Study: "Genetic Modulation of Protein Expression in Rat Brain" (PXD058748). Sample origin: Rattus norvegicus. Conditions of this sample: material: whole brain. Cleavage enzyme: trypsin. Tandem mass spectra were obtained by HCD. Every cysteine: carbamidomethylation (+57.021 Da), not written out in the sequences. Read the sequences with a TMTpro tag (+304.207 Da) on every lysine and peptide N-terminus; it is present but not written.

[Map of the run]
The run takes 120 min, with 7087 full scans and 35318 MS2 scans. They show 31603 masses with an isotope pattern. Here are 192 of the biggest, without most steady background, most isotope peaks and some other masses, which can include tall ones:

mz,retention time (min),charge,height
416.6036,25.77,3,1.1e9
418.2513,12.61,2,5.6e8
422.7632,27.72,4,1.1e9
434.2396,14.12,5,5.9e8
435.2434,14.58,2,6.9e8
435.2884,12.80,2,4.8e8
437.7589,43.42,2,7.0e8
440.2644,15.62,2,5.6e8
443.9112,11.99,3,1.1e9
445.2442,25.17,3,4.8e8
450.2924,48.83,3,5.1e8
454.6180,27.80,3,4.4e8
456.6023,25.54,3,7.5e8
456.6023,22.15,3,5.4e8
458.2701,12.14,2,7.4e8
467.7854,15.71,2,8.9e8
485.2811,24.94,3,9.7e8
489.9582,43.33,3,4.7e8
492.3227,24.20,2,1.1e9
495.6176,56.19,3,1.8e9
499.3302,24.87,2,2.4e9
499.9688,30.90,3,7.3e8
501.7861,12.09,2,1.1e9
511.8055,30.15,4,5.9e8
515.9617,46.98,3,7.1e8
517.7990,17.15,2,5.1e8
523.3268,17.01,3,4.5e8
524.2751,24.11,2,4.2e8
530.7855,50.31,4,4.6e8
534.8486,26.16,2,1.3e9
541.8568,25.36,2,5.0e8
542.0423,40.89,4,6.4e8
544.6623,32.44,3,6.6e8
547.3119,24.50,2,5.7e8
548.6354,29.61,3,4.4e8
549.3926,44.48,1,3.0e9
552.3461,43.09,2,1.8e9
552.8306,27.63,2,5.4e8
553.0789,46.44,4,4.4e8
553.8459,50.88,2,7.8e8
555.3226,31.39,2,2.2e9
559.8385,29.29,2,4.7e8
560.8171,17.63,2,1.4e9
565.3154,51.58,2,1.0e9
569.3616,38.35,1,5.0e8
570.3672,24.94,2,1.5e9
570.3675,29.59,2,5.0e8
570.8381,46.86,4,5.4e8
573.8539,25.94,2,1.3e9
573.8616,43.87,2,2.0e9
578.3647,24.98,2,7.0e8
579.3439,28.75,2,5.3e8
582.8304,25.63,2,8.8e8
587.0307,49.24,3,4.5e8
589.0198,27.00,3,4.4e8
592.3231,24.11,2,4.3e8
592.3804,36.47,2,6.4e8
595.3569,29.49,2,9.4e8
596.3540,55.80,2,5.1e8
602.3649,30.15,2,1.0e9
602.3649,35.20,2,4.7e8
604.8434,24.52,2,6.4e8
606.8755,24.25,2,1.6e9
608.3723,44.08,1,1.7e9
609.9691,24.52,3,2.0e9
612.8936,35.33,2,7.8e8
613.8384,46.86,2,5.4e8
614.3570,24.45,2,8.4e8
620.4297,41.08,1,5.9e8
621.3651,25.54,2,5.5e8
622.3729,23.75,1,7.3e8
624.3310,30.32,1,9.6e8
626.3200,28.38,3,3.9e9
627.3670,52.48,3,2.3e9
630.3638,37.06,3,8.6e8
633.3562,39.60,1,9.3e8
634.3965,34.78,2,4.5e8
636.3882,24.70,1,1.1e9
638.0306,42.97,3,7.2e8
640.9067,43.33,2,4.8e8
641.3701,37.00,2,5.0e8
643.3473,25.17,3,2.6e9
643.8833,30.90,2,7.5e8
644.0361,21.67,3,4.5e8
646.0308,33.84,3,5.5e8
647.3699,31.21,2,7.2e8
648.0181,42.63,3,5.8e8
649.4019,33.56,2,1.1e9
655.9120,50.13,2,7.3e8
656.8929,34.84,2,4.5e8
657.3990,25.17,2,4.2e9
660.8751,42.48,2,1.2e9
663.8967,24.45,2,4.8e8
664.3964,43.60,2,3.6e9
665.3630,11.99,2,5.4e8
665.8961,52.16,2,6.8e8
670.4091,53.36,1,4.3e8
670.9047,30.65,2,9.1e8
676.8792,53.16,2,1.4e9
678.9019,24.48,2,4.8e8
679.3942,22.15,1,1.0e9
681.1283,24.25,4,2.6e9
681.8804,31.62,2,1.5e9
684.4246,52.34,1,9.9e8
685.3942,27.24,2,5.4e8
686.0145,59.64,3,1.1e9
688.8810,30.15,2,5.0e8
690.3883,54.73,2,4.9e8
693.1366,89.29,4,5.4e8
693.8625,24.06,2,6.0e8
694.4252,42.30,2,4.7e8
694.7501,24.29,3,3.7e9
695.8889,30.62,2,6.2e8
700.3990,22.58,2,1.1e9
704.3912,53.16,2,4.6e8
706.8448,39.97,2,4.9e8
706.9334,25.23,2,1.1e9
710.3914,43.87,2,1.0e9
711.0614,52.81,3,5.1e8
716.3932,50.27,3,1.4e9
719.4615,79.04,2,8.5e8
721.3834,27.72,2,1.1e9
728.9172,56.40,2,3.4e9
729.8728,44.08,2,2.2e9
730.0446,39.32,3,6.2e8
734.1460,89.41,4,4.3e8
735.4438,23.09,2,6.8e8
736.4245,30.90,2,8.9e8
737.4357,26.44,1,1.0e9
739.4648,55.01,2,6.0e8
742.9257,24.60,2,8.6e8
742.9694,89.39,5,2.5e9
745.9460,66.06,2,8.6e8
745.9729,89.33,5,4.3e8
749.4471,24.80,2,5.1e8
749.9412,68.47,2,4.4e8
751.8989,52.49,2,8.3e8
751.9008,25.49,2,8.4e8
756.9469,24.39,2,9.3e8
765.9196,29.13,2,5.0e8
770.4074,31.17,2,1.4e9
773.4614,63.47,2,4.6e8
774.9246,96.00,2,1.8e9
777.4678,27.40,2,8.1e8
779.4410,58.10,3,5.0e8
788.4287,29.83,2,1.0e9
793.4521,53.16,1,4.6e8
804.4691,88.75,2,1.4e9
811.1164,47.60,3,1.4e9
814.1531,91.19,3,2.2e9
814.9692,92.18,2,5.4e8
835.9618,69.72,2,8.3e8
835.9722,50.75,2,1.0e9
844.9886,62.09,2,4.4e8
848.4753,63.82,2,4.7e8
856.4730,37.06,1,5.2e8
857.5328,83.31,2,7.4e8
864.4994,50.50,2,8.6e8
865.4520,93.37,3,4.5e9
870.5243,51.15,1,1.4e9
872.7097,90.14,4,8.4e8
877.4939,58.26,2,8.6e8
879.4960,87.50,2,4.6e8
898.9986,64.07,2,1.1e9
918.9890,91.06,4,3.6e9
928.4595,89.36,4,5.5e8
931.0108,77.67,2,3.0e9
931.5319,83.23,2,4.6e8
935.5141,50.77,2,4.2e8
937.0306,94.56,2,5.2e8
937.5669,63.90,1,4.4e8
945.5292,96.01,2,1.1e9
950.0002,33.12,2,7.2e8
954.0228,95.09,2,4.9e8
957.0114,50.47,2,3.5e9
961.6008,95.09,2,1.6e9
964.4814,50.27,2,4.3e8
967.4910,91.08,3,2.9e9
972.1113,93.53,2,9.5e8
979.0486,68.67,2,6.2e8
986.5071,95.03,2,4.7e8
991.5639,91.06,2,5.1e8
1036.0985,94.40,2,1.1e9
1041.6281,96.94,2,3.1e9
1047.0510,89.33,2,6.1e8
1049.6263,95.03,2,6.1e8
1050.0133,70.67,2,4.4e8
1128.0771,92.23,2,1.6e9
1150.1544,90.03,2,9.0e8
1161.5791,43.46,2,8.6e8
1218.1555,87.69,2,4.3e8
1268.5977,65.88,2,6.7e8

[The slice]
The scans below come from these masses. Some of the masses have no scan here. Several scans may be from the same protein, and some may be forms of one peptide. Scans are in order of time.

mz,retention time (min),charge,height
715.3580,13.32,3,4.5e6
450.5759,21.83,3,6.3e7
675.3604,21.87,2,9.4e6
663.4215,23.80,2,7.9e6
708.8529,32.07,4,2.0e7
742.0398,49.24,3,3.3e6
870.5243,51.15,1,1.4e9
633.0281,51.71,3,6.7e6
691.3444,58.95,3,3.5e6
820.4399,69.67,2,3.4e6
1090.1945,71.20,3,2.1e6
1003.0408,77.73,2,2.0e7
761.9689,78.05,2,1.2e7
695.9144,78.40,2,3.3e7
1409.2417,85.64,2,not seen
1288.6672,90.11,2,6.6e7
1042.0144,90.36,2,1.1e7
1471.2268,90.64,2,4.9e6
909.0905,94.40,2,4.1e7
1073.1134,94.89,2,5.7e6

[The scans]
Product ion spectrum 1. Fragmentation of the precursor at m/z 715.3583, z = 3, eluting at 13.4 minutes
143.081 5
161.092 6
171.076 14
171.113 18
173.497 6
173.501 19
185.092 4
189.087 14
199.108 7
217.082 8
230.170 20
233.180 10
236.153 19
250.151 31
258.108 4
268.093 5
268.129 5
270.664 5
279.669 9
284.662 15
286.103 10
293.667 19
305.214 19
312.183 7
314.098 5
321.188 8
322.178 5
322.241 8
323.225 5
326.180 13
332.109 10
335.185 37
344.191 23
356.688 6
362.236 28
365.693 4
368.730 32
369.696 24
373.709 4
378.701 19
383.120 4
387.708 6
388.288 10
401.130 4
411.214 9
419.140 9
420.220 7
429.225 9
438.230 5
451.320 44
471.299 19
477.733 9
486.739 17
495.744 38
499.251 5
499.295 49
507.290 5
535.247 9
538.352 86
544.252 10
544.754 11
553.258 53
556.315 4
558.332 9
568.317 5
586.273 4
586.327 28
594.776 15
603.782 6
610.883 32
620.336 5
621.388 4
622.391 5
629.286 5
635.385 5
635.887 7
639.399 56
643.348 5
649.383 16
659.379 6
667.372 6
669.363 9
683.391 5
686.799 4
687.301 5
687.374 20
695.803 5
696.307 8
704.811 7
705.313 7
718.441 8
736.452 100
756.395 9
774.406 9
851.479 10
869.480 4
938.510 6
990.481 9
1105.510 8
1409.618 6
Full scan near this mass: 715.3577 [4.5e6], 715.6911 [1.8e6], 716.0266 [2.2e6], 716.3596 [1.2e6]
Peak annotations: y1 +K 451.320, y2 +S 538.352, y3 +T 639.399, y4 +P 736.452, y4 2+ 368.730, y5 +D 851.479, y6 +S 938.510, b1 +G 362.236, b2 +H 499.295, b2 2+ 250.151, b3 +S 586.327, b3 2+ 293.667, b4 +T 687.374, b4 2+ 344.191, b5 +S 774.406, b5 2+ 387.708, b6 2+ +T 438.230, b7 +D 990.481, b7 2+ 495.744, b8 +D 1105.510, b8 2+ 553.258, b9 2+ +T 603.782, b11 2+ +SD 704.811, y3-H2O 621.388, y4-H2O 718.441, b3-H2O 568.317, b3-H2O 2+ 284.662, b4-H2O 669.363, b4-H2O 2+ 335.185, b5-H2O 756.395, b5-H2O 2+ 378.701, b6-H2O 2+ 429.225, b7-H2O 2+ 486.739, b8-H2O 2+ 544.252, b9-H2O 2+ 594.776, b11-H2O 2+ 695.803, a2 471.299, a3 558.332, a4 659.379, int ST-CO 161.092, int ST-H2O 171.076, int PT-CO 171.113, int ST 189.087, int PT 199.108, int TD 217.082, int TDD-H2O 314.098, int TDD 332.109, int STDD 419.140, tag ion 305.214, b8-H2O 2+ isotope 544.754, b11-H2O 2+ isotope 696.307, b11 2+ isotope 705.313
Potential peptides:
  GHSTSTDDTSDPTSK (near certain)
Protein: Carboxypeptidase D (Cpd, Q9JHW1)

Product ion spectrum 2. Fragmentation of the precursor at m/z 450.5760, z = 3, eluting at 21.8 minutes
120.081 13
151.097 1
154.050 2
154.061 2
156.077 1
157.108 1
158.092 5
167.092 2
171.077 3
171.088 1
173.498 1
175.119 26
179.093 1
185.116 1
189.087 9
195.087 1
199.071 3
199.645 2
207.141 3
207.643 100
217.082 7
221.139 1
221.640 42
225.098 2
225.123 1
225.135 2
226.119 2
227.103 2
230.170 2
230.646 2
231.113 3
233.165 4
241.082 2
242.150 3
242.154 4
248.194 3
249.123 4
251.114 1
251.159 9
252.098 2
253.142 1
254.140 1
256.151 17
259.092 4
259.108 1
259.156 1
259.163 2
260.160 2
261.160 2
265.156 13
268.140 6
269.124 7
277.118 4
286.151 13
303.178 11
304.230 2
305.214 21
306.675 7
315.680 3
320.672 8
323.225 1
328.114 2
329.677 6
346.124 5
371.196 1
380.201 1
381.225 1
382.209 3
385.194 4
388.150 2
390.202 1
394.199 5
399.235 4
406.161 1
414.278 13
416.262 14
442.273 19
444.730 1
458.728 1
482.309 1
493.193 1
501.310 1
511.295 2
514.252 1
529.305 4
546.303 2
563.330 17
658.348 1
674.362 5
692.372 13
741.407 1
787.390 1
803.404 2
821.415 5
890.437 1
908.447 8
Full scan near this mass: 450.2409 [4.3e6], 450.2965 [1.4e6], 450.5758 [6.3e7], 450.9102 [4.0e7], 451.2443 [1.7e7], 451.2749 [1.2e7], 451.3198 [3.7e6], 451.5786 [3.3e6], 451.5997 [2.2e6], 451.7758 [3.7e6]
Peak annotations: y1 +R 175.119, y2 +Q 303.178, y3 +L 416.262, y4 +F 563.330, y5 +E 692.372, y6 +E 821.415, y7 +S 908.447, b1 +H 442.273, b1 2+ 221.640, b2 +S 529.305, b2 2+ 265.156, b3 +E 658.348, b3 2+ 329.677, b4 +E 787.390, b4 2+ 394.199, y1-H2O 157.108, y1-NH3 158.092, y2-NH3 286.151, y3-NH3 399.235, y4-NH3 546.303, y5-H2O 674.362, y6-H2O 803.404, y7-H2O 890.437, b2-H2O 511.295, b2-H2O 2+ 256.151, b3-H2O 2+ 320.672, b4-H2O 2+ 385.194, b5-H2O 2+ 458.728, a1 414.278, a2 501.310, int SE-CO 189.087, int SE-H2O 199.071, int SE 217.082, int FL-CO 233.165, int EE-H2O 241.082, int LQ 242.150, int EF-CO 249.123, int EE 259.092, int EF-H2O 259.108, int FL 261.160, int EF 277.118, int SEE-H2O 328.114, int SEE 346.124, int EEF-H2O 388.150, int EFL 390.202, int EEF 406.161, int SEEF 493.193, imm. F 120.081, tag ion 305.214
Potential peptides:
  HSEEFLQR (near certain)
Protein: Uncharacterized protein RGD1309188_predicted (Timm29, A6JNT6)

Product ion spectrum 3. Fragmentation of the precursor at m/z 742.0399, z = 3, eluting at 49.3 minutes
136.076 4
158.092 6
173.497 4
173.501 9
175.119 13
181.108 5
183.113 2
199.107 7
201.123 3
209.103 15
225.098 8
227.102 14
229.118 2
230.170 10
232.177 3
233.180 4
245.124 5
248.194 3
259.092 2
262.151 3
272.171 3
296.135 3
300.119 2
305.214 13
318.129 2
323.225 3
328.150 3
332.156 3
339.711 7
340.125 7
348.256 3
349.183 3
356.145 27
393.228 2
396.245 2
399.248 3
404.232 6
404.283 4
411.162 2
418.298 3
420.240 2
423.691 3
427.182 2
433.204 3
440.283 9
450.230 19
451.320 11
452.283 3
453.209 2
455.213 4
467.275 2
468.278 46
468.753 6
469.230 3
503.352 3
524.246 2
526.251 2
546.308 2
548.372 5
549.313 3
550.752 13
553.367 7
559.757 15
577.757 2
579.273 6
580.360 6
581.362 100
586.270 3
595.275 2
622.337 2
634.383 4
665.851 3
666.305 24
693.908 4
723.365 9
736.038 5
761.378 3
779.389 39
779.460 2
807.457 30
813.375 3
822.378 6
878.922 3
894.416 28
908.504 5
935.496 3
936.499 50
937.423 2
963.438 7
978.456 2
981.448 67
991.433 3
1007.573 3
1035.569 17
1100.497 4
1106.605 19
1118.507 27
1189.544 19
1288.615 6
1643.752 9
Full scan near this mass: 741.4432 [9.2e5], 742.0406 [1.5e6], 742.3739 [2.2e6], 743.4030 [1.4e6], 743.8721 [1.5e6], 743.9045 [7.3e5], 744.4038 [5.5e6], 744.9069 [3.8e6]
Peak annotations: y1 +R 175.119, y2 +S 262.151, y3 +S 349.183, y4 +T 450.230, y5 +E 579.273, y6 +S 666.305, y7 +I 779.389, y8 +D 894.416, y9 +S 981.448, y10 +H 1118.507, y10 2+ 559.757, y11 +A 1189.544, y11 2+ 595.275, y12 +V 1288.615, y15 +PEE 1643.752, y15 2+ 822.378, y16 2+ +L 878.922, b1 +Y 468.278, b2 +L 581.362, b4 +PE 807.457, b5 +E 936.499, b6 +V 1035.569, b7 +A 1106.605, b8 2+ +H 622.337, b9 2+ +S 665.851, b10 2+ +D 723.365, y1-NH3 158.092, y2-NH3 245.124, y3-NH3 332.156, y4-NH3 433.204, y7-H2O 761.378, y9-H2O 963.438, y10-H2O 1100.497, y10-H2O 2+ 550.752, y11-H2O 2+ 586.270, y15-H2O 2+ 813.375, a1 440.283, a2 553.367, a4 779.460, a5 908.504, a6 1007.573, p-H2O 3+ 736.038, int AH-CO 181.108, int IS-H2O 183.113, int PE-CO 199.107, int IS 201.123, int AH 209.103, int HS 225.098, int PE 227.102, int EV 229.118, int EE 259.092, int AHS 296.135, int SET-H2O 300.119, int SET 318.129, int HSD 340.125, int PEE 356.145, int AHSD 411.162, int HSDI 453.209, int PEEV 455.213, int LPEE 469.230, int PEEVA 526.251, imm. Y 136.076, tag ion 305.214
Potential peptides:
  YLPEEVAHSDISETSSR (near certain)
Protein: Glutamate receptor ionotropic, NMDA 2A (Grin2a, Q00959)

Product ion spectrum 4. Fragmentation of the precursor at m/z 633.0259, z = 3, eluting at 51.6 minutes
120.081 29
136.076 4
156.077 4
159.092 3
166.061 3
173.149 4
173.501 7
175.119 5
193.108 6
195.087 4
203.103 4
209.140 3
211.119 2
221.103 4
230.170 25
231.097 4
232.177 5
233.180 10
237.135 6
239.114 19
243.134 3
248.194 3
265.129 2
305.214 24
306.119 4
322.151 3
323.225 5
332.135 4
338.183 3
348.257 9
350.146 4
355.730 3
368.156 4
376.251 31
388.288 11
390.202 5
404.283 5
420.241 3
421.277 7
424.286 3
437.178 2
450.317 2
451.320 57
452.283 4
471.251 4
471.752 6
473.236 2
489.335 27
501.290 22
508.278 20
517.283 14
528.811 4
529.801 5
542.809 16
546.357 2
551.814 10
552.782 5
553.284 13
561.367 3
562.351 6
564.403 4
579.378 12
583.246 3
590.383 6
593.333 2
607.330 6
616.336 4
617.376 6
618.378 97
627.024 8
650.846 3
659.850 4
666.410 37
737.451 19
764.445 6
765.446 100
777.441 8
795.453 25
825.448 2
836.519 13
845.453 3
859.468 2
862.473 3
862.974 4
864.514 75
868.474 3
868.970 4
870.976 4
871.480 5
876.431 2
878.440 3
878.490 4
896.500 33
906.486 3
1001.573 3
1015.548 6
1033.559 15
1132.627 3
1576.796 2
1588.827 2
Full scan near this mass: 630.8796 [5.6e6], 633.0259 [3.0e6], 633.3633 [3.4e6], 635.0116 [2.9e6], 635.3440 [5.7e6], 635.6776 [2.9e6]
Peak annotations: y1 +K 451.320, y2 +Q 579.378, y3 +S 666.410, y4 +E 795.453, y5 +T 896.500, y6 +H 1033.559, y6 2+ 517.283, y7 +V 1132.627, b1 +A 376.251, b2 +L 489.335, b3 +E 618.378, b4 +F 765.446, b5 +V 864.514, b6 +H 1001.573, b6 2+ 501.290, b7 2+ +T 551.814, b8 2+ +E 616.336, b9 2+ +S 659.850, y2-H2O 561.367, y2-NH3 562.351, y4-H2O 777.441, y5-H2O 878.490, y6-H2O 1015.548, y6-H2O 2+ 508.278, b7-H2O 2+ 542.809, b8-H2O 2+ 607.330, b9-H2O 2+ 650.846, a1 348.257, a3 590.383, a4 737.451, a5 836.519, p-H2O 3+ 627.024, int TE-CO 203.103, int VH-CO 209.140, int HT-CO 211.119, int HT-H2O 221.103, int TE 231.097, int VH 237.135, int HT 239.114, int LE 243.134, int VHT 338.183, int HTE-H2O 350.146, int HTE 368.156, int LEF 390.202, imm. F 120.081, tag ion 305.214
Potential peptides:
  ALEFVHTESQK (near certain)
Protein: Golgin B1 (Golgb1, G3V6A8)

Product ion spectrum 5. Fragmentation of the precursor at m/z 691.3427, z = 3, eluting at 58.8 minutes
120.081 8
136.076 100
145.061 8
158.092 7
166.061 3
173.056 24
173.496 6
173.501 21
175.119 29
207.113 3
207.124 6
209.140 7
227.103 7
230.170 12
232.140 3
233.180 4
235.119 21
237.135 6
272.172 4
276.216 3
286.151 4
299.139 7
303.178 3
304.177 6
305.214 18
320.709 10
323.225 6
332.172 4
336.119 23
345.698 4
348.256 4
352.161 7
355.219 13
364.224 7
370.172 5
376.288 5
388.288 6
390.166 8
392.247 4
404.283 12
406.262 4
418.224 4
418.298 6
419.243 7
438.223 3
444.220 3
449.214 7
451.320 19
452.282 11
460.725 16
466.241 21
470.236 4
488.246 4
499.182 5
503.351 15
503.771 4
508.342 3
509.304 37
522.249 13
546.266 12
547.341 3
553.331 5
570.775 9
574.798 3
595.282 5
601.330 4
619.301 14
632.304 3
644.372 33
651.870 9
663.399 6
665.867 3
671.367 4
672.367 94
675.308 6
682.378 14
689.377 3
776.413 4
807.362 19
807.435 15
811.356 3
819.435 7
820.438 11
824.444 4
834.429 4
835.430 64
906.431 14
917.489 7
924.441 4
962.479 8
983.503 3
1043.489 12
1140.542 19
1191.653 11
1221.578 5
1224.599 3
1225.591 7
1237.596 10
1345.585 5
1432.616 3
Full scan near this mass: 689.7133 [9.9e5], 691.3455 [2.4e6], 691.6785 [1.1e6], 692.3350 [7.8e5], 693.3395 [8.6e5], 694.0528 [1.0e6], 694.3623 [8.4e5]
Peak annotations: y1 +R 175.119, y2 +G 232.140, y3 +A 303.178, y4 +Y 466.241, y5 +E 595.282, y7 +DP 807.362, y8 +V 906.431, y9 +H 1043.489, y9 2+ 522.249, y10 +P 1140.542, y10 2+ 570.775, y11 +P 1237.596, y11 2+ 619.301, b1 +F 452.282, b2 +G 509.304, b3 +Y 672.367, b4 +Y 835.430, y1-NH3 158.092, y3-NH3 286.151, y4-NH3 449.214, y6-NH3 675.308, b7-H2O 2+ 574.798, a3 644.372, a4 807.435, int PH-CO 207.124, int HV-CO 209.140, int PE 227.103, int PH 235.119, int HV 237.135, int PPH 332.172, int HVD 352.161, int PEY 390.166, int PPHVD 546.266, imm. F 120.081, imm. Y 136.076, tag ion 305.214
Potential peptides:
  FGYYPPHVDPEYAGR (near certain)
Protein: Protein turtle homolog B (Igsf9b, D3ZB51)

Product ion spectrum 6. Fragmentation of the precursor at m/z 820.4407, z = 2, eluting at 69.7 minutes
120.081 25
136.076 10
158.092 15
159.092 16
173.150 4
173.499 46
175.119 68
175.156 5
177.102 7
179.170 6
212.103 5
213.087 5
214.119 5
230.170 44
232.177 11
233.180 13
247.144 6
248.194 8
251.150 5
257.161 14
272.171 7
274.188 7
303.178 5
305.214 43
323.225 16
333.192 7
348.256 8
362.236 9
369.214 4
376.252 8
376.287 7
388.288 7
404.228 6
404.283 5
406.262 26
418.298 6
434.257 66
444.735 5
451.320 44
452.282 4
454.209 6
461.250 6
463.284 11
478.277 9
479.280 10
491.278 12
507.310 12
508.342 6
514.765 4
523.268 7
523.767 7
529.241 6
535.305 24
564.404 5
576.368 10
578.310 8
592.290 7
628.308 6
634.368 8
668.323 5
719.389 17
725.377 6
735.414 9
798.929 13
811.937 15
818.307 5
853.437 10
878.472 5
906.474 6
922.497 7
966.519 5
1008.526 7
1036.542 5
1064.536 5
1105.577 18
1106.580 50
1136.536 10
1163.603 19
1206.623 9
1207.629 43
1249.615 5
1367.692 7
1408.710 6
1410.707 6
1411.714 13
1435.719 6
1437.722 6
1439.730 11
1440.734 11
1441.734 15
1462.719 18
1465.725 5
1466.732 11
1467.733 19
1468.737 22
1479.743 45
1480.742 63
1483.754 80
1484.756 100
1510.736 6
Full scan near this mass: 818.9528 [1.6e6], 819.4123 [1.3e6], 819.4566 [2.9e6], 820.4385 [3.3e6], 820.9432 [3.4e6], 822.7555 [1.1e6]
Peak annotations: y1 +R 175.119, y2 +V 274.188, y4 +GF 478.277, y6 +GV 634.368, y7 +T 735.414, y8 2+ +W 461.250, y9 +S 1008.526, y10 +P 1105.577, y11 +T 1206.623, b1 +E 434.257, b2 +T 535.305, b4 +PS 719.389, y1-NH3 158.092, y2-NH3 257.161, y3-NH3 404.228, a1 406.262, a2 507.310, int GVG 214.119, int PSWTG 529.241, int PSWTGV 628.308, imm. F 120.081, imm. W 159.092, tag ion 305.214
Potential peptides:
  ETPSWTGVGFVR (near certain)
Protein: Laminin subunit beta-2 (Lamb2, P15800)

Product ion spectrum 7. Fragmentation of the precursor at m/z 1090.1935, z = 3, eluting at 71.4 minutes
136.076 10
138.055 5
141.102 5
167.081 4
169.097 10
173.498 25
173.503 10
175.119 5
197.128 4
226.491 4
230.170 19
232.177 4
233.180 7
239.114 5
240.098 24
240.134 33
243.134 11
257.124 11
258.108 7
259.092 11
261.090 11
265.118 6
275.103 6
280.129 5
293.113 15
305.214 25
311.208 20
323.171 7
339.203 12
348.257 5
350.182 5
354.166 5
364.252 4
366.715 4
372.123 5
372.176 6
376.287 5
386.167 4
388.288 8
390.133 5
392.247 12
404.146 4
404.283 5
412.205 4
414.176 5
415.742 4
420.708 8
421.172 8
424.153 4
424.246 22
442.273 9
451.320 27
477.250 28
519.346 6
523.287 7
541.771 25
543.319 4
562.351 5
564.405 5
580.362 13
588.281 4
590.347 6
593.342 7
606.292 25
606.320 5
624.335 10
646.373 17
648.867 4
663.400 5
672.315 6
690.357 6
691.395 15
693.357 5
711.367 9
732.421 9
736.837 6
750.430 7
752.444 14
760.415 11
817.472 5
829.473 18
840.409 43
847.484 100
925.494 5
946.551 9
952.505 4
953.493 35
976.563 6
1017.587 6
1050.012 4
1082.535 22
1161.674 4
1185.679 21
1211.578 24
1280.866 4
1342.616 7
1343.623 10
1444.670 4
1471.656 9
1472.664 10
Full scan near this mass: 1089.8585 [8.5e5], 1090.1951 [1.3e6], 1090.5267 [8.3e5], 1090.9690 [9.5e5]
Peak annotations: y1 +K 451.320, y2 +E 580.362, b1 +S 392.247, b2 +M 523.287, b3 +T 624.335, b4 +S 711.367, b5 +E 840.409, b6 +L 953.493, b7 +E 1082.535, b8 +E 1211.578, b9 +M 1342.616, b10 +E 1471.656, y2-H2O 562.351, y3-CH4SO 663.400, y4-CH4SO 750.430, y5-CH4SO 847.484, y6-CH4SO 946.551, y7-CH4SO 1017.587, y9-CH4SO 1185.679, b3-H2O 606.320, b4-H2O 693.357, a1 364.252, a6 925.494, int PAA 240.134, int PAAV 339.203, int ELE-H2O 354.166, int EEM-H2O 372.123, int ELE 372.176, int EQQ 386.167, int EEM 390.133, int YEQ 421.172, int MEY 424.153, imm. Y 136.076, tag ion 305.214, b9 isotope 1343.623, b10 isotope 1472.664
Potential peptides:
  SMTSELEEMEYEQQPAAVPSM(+15.99)EK (near certain)
Protein: a variant or close relative of SH3 and multiple ankyrin repeat domains protein 1 (Shank1, Q9WV48)

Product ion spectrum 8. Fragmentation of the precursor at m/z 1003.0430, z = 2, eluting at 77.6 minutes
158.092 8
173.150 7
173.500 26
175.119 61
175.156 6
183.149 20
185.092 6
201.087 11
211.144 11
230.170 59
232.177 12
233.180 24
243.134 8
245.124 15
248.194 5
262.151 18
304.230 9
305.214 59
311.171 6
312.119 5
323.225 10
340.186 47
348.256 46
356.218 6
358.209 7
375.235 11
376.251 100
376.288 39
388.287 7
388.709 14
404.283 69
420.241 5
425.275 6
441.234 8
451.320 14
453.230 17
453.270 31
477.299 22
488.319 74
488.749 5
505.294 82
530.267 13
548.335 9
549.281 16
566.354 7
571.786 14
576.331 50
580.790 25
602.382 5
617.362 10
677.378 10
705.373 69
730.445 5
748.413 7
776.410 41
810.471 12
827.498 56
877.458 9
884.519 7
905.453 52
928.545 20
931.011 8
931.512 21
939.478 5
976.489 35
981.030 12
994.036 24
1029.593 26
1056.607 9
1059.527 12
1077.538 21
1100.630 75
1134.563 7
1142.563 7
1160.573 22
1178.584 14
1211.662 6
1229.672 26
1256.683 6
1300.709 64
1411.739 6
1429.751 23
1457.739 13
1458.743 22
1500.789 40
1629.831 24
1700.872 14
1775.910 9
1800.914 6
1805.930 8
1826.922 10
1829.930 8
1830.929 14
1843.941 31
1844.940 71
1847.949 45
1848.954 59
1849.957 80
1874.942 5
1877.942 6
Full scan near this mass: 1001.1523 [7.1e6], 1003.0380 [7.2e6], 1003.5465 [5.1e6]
Peak annotations: y1 +R 175.119, y2 +S 262.151, y3 +I 375.235, y4 +L 488.319, y5 +E 617.362, y6 +I 730.445, y7 +P 827.498, y8 +T 928.545, y9 +T 1029.593, y10 +A 1100.630, y11 +E 1229.672, y12 +A 1300.709, y13 +E 1429.751, y14 +A 1500.789, y15 +E 1629.831, b1 +A 376.251, b2 +E 505.294, b3 +A 576.331, b4 +E 705.373, b5 +A 776.410, b6 +E 905.453, b7 +A 976.489, b8 +T 1077.538, b9 +T 1178.584, y1-NH3 158.092, y2-NH3 245.124, y3-NH3 358.209, y7-NH3 810.471, y11-H2O 1211.662, y13-H2O 1411.739, b8-H2O 1059.527, b9-H2O 1160.573, a1 348.256, a2 477.299, a3 548.335, a4 677.378, a5 748.413, a6 877.458, p-H2O 2+ 994.036, int PI-CO 183.149, int EA 201.087, int PI 211.144, int IE 243.134, int PIE 340.186, int IEL 356.218, int TPIE 441.234, int PIEL 453.270, int PIELI 566.354, tag ion 305.214
Potential peptides:
  AEAEAEATTPIELISR (near certain)
Protein: Protein turtle homolog B (Igsf9b, D3ZB51)

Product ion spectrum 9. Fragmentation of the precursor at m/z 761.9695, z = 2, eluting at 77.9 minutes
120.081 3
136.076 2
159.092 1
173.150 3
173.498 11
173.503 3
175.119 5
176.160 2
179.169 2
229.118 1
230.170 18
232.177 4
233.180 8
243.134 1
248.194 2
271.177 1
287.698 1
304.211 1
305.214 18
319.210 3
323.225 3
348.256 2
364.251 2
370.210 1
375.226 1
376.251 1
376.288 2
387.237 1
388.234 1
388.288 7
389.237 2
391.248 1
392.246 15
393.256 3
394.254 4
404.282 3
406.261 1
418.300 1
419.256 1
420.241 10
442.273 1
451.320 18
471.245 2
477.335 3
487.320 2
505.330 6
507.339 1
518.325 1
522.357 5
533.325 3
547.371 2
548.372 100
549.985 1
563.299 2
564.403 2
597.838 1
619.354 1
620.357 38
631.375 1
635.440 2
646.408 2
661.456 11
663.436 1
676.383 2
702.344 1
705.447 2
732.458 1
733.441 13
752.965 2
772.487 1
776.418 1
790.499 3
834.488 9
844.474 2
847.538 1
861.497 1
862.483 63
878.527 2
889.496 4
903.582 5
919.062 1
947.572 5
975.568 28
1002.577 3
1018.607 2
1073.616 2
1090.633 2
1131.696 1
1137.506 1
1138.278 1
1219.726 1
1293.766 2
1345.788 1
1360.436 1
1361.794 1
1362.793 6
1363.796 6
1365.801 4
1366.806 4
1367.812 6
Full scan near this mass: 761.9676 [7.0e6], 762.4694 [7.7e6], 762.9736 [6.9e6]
Peak annotations: y1 +K 451.320, y2 +P 548.372, y3 +I 661.456, y4 +E 790.499, y5 +L 903.582, y6 +D 1018.607, y7 +L 1131.696, b1 +S 392.246, b2 +L 505.330, b3 +D 620.357, b4 +L 733.441, b5 +E 862.483, b6 +I 975.568, y4-H2O 772.487, y4-NH3 2+ 387.237, b2-H2O 487.320, b5-H2O 844.474, a1 364.251, a2 477.335, a4 705.447, a5 834.488, a6 947.572, p-H2O 2+ 752.965, int LD 229.118, int LE 243.134, int LDLE 471.245, tag ion 305.214
Potential peptides:
  SLDLEIPK (near certain)
Protein: Protein arginine methyltransferase 9 (Prmt9, A0A8I6AMT6)

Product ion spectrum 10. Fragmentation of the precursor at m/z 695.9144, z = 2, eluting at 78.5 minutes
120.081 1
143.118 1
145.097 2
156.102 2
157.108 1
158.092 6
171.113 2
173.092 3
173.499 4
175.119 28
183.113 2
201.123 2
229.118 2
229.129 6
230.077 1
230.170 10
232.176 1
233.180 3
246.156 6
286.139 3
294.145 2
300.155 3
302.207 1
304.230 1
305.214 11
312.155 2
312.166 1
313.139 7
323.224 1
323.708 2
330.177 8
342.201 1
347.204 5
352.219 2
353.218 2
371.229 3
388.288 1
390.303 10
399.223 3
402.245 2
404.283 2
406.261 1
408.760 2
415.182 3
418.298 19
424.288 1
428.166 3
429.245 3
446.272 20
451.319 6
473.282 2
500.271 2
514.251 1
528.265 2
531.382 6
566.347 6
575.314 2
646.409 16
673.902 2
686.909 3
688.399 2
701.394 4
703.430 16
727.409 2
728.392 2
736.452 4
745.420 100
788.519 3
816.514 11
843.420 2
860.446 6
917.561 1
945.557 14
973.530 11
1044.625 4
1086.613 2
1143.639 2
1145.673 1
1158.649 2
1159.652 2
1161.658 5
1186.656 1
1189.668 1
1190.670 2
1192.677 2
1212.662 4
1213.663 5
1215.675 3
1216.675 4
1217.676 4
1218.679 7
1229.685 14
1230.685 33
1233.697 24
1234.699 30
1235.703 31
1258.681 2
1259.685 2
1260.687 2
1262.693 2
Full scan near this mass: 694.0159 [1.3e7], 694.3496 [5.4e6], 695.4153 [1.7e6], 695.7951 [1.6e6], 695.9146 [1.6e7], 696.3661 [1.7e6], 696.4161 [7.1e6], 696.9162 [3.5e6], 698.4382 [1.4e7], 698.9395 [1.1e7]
Peak annotations: y1 +R 175.119, y2 +A 246.156, y3 +T 347.204, y4 +V 446.272, y5 +E 575.314, y6 +L 688.399, y7 +G 745.420, y8 +D 860.446, y9 +L 973.530, b1 +L 418.298, b2 +L 531.382, b3 +D 646.409, b4 +G 703.430, b5 +L 816.514, b6 +E 945.557, b7 +V 1044.625, b8 +T 1145.673, y1-H2O 157.108, y1-NH3 158.092, y2-NH3 229.129, y3-NH3 330.177, y4-NH3 429.245, y7-H2O 727.409, y7-NH3 728.392, y8-NH3 843.420, a1 390.303, a5 788.519, a6 917.561, p-H2O 2+ 686.909, int GL-CO 143.118, int TA-CO 145.097, int GL 171.113, int TA 173.092, int VT-H2O 183.113, int VT 201.123, int LD 229.118, int LDG 286.139, int GLE 300.155, int LEV 342.201, int LDGL 399.223, int DGLE 415.182, tag ion 305.214
Potential peptides:
  LLDGLEVTAR (near certain)
Protein: Striatin-interacting protein 1 (Strip1, G3V8E2)

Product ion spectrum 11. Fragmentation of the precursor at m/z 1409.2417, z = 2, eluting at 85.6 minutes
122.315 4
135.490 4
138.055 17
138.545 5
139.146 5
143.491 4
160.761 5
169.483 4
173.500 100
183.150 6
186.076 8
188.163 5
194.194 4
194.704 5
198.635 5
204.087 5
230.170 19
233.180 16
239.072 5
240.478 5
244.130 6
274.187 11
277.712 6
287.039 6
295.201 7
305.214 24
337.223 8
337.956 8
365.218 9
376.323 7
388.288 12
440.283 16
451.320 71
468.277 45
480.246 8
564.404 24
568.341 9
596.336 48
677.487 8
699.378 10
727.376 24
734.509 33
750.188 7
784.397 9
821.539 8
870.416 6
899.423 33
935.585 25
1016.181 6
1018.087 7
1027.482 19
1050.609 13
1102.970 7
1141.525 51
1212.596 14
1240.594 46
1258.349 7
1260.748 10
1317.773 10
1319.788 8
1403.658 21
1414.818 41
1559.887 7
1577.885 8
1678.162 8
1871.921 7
Peak annotations: y1 +K 451.320, y2 +L 564.404, y3 +L 677.487, y4 +G 734.509, y5 +S 821.539, y6 +N 935.585, y7 +D 1050.609, y9 +PI 1260.748, y10 +G 1317.773, y11 +P 1414.818, y12 +Y 1577.885, b1 +Y 468.277, b2 +Q 596.336, b3 +M 727.376, b4 +G 784.397, b5 +D 899.423, b6 +Q 1027.482, b7 +N 1141.525, b8 +V 1240.594, b9 +Y 1403.658, y12-H2O 1559.887, a1 440.283, a2 568.341, a3 699.378, a8 1212.596, int PGPI 365.218, int PGPID 480.246, tag ion 305.214
Potential peptides:
  YQMGDQNVYPGPIDNSGLLK (near certain)
Protein: Ubiquitin carboxyl-terminal hydrolase 15 (Usp15, Q9R085)

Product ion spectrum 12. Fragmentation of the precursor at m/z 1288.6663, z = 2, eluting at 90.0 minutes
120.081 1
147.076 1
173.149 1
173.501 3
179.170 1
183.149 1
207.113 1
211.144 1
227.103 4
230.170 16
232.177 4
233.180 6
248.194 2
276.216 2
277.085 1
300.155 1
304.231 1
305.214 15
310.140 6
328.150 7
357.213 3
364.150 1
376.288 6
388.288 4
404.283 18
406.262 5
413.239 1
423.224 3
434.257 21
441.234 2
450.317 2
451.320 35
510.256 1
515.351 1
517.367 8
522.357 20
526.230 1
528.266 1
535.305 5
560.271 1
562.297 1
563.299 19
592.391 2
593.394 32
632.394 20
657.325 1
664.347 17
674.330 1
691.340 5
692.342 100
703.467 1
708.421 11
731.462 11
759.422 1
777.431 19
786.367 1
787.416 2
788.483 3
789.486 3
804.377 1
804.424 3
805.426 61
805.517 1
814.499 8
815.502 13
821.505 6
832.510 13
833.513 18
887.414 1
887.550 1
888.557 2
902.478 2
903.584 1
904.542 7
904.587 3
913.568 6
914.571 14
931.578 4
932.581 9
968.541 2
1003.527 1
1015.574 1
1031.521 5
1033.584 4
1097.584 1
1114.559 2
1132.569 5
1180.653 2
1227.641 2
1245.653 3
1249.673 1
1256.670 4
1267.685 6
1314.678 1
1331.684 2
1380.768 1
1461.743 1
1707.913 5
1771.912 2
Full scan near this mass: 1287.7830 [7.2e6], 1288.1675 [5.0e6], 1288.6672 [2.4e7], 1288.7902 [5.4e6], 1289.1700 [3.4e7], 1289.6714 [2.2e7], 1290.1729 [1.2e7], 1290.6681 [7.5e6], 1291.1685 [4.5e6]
Peak annotations: y1 +K 451.320, y2 +A 522.357, y3 +A 593.394, y4 +D 708.421, y5 +L 821.505, y6 +M(+15.99) 968.541, y7 +E 1097.584, y9 +SF 1331.684, y13 1771.912, b1 +E 434.257, b2 +E 563.299, b3 +E 692.342, b4 +I 805.426, b5 +P 902.478, b6 +E 1031.521, b7 +T 1132.569, b8 +I 1245.653, y6-CH4SO 904.542, y7-CH4SO 1033.584, y8-CH4SO 1180.653, y9-CH4SO 1267.685, y10-CH4SO 1380.768, y13-CH4SO 1707.913, b3-H2O 674.330, b4-H2O 787.416, b7-H2O 1114.559, b8-H2O 1227.641, b9-H2O 1314.678, b10-H2O 1461.743, a1 406.262, a2 535.305, a3 664.347, a4 777.431, a6 1003.527, p-CH4SO 2+ 1256.670, int IP-CO 183.149, int IP 211.144, int PE 227.103, int EM(+15.99) 277.085, int LDA 300.155, int PET-H2O 310.140, int PET 328.150, int SFE 364.150, int IPET 441.234, int PETIS 528.266, imm. F 120.081, tag ion 305.214
Potential peptides:
  EEEIPETISFEM(+15.99)LDAAK (near certain)
Protein: Protein FAM162A (Fam162a, Q4QQV3)

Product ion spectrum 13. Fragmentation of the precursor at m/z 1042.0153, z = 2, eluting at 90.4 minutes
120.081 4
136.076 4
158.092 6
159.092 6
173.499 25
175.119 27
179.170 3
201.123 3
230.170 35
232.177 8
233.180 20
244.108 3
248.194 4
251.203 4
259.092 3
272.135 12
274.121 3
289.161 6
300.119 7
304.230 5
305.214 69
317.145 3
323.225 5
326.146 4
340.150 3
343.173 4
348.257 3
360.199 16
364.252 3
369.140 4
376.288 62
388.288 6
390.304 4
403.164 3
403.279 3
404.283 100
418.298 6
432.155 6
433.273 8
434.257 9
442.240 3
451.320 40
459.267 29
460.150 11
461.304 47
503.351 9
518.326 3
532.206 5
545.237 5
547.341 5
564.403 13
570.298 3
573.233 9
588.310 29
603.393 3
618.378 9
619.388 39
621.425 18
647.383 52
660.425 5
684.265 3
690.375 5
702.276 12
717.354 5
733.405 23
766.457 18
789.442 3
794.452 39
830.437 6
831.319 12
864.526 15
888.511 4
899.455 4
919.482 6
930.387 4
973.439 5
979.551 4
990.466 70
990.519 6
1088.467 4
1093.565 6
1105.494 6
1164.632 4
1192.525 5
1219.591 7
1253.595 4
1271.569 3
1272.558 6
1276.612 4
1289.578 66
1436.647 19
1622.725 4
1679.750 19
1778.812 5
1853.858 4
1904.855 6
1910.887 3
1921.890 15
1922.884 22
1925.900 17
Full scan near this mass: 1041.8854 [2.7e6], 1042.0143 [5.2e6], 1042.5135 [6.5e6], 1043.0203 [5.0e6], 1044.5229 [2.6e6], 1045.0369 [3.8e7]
Peak annotations: y1 +R 175.119, y2 +N 289.161, y3 +A 360.199, y4 +V 459.267, y5 +E 588.310, y6 +E 717.354, y7 +L 830.437, y8 +C 990.466, y9 +D 1105.494, y10 +S 1192.525, y11 +P 1289.578, y12 +F 1436.647, y13 +W 1622.725, y14 +G 1679.750, b1 +V 404.283, b2 +G 461.304, b3 +W 647.383, b4 +F 794.452, b7 +PSD 1093.565, b8 +C 1253.595, y1-NH3 158.092, y2-NH3 272.135, y3-NH3 343.173, y4-NH3 442.240, y5-H2O 570.298, y8-NH3 973.439, y9-NH3 1088.467, y11-H2O 1271.569, y11-NH3 1272.558, a1 376.288, a3 619.388, a4 766.457, int GW 244.108, int EE 259.092, int CL 274.121, int PSD 300.119, int CLE 403.164, int PSDC 460.150, int CLEE 532.206, int PSDCL 573.233, int PSDCLE 702.276, imm. F 120.081, imm. W 159.092, tag ion 305.214
Potential peptides:
  VGWFPSDCLEEVANR (near certain)
Protein: SH3 and multiple ankyrin repeat domains protein 1 (Shank1, Q9WV48)
Another precursor seems to contribute: VVDDWANDGWGLK, charge 2, m/z 1042.06; its peaks: y1 451.320, b2 503.351, y2 564.403, b3 618.378, y3 621.425, b4 733.405, y5 864.526, b5 919.482, y6 979.551, b6 990.519, y8 1164.632, b8 1219.591, b9 1276.612

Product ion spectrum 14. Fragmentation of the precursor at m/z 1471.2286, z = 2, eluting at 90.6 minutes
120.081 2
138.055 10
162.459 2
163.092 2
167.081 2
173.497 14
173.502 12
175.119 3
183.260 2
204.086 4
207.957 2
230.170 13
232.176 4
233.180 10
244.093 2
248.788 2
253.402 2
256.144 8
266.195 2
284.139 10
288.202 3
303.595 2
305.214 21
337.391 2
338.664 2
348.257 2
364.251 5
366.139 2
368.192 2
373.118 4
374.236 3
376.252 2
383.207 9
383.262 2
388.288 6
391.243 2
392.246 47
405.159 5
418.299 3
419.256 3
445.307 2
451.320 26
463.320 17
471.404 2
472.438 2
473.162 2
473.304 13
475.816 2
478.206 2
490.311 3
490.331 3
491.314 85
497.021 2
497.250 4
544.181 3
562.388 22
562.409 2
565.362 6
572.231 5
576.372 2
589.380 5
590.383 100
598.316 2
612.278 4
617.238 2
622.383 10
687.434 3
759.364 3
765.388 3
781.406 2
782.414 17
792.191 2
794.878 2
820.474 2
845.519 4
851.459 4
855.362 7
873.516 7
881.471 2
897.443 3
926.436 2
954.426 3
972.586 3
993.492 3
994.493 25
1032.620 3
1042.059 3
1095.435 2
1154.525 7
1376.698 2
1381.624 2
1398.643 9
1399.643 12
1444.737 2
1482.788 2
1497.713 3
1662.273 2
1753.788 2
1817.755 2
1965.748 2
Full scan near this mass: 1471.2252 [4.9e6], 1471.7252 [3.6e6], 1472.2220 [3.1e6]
Peak annotations: y1 +K 451.320, y2 +N 565.362, y3 +G 622.383, y4 +C 782.414, y5 +D 897.443, y6 +P 994.493, y7 +C 1154.525, y9 +PF 1398.643, y10 +V 1497.713, b1 +S 392.246, b2 +V 491.314, b3 +V 590.383, b4 +P 687.434, b5 +W 873.516, b6 +V 972.586, b10 1444.737, y4-NH3 765.388, y9-NH3 1381.624, b2-H2O 473.304, a1 364.251, a2 463.320, a3 562.388, a5 845.519, int DQ 244.093, int PW-CO 256.144, int PW 284.139, int CPD 373.118, int VPW 383.207, int PFC 405.159, int NDQD 473.162, int PWVN 497.250, int PDCGN 544.181, int PWVND 612.278, int PFCPD 617.238, imm. F 120.081, tag ion 305.214, y9 isotope 1399.643
Potential peptides:
  SVVPWVNDQDVPFCPDCGNK (near certain)
Protein: Rabenosyn, RAB effector (Rbsn, D3ZL11)

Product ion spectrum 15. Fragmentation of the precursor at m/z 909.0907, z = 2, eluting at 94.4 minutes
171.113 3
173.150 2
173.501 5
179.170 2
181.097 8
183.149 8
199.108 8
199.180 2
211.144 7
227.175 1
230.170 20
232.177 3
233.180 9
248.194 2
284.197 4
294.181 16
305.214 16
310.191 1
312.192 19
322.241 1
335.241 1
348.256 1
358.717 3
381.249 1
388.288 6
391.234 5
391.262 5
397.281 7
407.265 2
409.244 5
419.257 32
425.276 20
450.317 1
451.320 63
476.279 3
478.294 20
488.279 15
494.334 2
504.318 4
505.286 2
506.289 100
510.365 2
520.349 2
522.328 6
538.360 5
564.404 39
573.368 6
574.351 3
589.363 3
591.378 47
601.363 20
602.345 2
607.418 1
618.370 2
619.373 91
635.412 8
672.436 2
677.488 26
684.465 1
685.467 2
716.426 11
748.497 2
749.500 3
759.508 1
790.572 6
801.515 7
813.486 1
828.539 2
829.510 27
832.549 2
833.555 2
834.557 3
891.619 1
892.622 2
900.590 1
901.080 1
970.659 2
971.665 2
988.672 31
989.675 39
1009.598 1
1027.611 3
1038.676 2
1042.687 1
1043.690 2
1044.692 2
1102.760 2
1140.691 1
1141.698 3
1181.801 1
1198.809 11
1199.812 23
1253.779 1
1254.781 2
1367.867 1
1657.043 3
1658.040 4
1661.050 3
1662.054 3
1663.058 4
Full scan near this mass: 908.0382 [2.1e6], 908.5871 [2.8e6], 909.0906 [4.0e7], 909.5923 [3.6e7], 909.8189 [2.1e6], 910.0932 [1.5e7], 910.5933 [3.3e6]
Peak annotations: y1 +K 451.320, y2 +I 564.404, y3 +I 677.488, y4 +I 790.572, y5 +T 891.619, y6 +P 988.672, y8 +PI 1198.809, b1 +N 419.257, b2 +S 506.289, b3 +I 619.373, b4 +P 716.426, b5 +I 829.510, b7 +PT 1027.611, b8 +I 1140.691, b9 +I 1253.779, y6-H2O 970.659, b2-H2O 488.279, b3-H2O 601.363, b3-NH3 602.345, b7-H2O 1009.598, a1 391.262, a2 478.294, a3 591.378, a5 801.515, int PT-CO 171.113, int PT-H2O 181.097, int IP-CO 183.149, int PT 199.108, int II-CO 199.180, int IP 211.144, int II 227.175, int IPT-H2O 294.181, int IPT 312.192, int PIPT 409.244, int IPTI 425.276, int PIPTI 522.328, int PTIII 538.360, int PIPTII 635.412, tag ion 305.214, y6 isotope 989.675
Potential peptides:
  NSIPIPTIIIK (near certain)
Protein: SH3 and multiple ankyrin repeat domains protein 1 (Shank1, Q9WV48)

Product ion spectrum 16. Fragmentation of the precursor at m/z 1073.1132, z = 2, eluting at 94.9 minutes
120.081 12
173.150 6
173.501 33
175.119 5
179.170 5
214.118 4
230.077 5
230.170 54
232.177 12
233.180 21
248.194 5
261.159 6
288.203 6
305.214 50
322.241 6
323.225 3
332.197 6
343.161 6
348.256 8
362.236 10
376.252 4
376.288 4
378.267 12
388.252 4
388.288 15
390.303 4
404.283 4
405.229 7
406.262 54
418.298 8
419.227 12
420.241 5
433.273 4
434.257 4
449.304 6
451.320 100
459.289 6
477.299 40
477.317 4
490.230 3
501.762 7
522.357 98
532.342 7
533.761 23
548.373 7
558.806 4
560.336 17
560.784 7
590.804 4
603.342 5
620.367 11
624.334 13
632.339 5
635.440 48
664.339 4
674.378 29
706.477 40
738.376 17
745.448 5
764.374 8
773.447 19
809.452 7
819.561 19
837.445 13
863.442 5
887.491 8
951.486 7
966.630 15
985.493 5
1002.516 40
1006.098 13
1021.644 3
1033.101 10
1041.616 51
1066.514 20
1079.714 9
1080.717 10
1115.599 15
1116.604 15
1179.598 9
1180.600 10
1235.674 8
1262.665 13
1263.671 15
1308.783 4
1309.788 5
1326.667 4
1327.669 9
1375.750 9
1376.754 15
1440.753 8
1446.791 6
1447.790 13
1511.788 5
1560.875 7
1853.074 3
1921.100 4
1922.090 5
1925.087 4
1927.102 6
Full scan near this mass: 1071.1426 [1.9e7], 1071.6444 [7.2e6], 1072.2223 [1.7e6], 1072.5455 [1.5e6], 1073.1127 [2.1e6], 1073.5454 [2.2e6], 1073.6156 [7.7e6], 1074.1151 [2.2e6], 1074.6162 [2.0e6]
Peak annotations: y1 +K 451.320, y2 +A 522.357, y3 +I 635.440, y4 +A 706.477, y5 +L 819.561, y6 +F 966.630, y7 +L 1079.714, y9 +ND 1308.783, b1 +T 406.262, b2 +A 477.299, b3 +M(+15.99) 624.334, b4 +N 738.376, b5 +V 837.445, b6 +N 951.486, b7 +D 1066.514, b8 +L 1179.598, b9 +F 1326.667, b2-H2O 459.289, b3-CH4SO 560.336, b4-CH4SO 674.378, b5-CH4SO 773.447, b6-CH4SO 887.491, b7-CH4SO 1002.516, b8-CH4SO 1115.599, b9-CH4SO 1262.665, b10-CH4SO 1375.750, b11-CH4SO 1446.791, a1 378.267, a2 449.304, a5 809.452, int NV 214.118, int ND 230.077, int LF 261.159, int FLA 332.197, int NDL 343.161, int NDLF 490.230, imm. F 120.081, tag ion 305.214, y7 isotope 1080.717, b8-CH4SO isotope 1116.604, b8 isotope 1180.600, b9-CH4SO isotope 1263.671, y9 isotope 1309.788
Potential peptides:
  TAM(+15.99)NVNDLFLAIAK (near certain)
Protein: small monomeric GTPase (Rab5b, F7F3T1)

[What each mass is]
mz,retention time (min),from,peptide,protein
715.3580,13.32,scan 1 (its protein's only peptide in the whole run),GHSTSTDDTSDPTSK,Cpd (rests on one peptide)
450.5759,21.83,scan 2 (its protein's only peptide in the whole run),HSEEFLQR,Timm29 (rests on one peptide)
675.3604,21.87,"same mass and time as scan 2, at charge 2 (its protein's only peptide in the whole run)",HSEEFLQR,Timm29 (rests on one peptide)
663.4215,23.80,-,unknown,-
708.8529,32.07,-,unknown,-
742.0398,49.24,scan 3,YLPEEVAHSDISETSSR,Grin2a
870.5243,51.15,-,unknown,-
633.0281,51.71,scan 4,ALEFVHTESQK,Golgb1
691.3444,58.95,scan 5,FGYYPPHVDPEYAGR,Igsf9b
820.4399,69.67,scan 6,ETPSWTGVGFVR,Lamb2
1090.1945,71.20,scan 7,SMTSELEEMEYEQQPAAVPSM(+15.99)EK,a variant or close relative of Shank1
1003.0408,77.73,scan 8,AEAEAEATTPIELISR,Igsf9b
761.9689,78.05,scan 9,SLDLEIPK,Prmt9
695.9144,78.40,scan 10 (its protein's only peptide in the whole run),LLDGLEVTAR,Strip1 (rests on one peptide)
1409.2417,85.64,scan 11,YQMGDQNVYPGPIDNSGLLK,Usp15
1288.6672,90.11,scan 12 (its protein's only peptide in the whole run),EEEIPETISFEM(+15.99)LDAAK,Fam162a (rests on one peptide)
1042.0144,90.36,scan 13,VGWFPSDCLEEVANR,Shank1
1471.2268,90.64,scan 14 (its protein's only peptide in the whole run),SVVPWVNDQDVPFCPDCGNK,Rbsn (rests on one peptide)
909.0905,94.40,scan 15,NSIPIPTIIIK,Shank1
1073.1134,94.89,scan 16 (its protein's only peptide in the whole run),TAM(+15.99)NVNDLFLAIAK,Rab5b (rests on one peptide)

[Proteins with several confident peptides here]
- Scans 5 and 8: 2 peptides of Protein turtle homolog B (Igsf9b, D3ZB51). These scans cover residues 75-89 and 837-852 of its 1328 residues.
- Scans 7, 13 and 15: 3 peptides of SH3 and multiple ankyrin repeat domains protein 1 (Shank1, Q9WV48) or of its close relatives.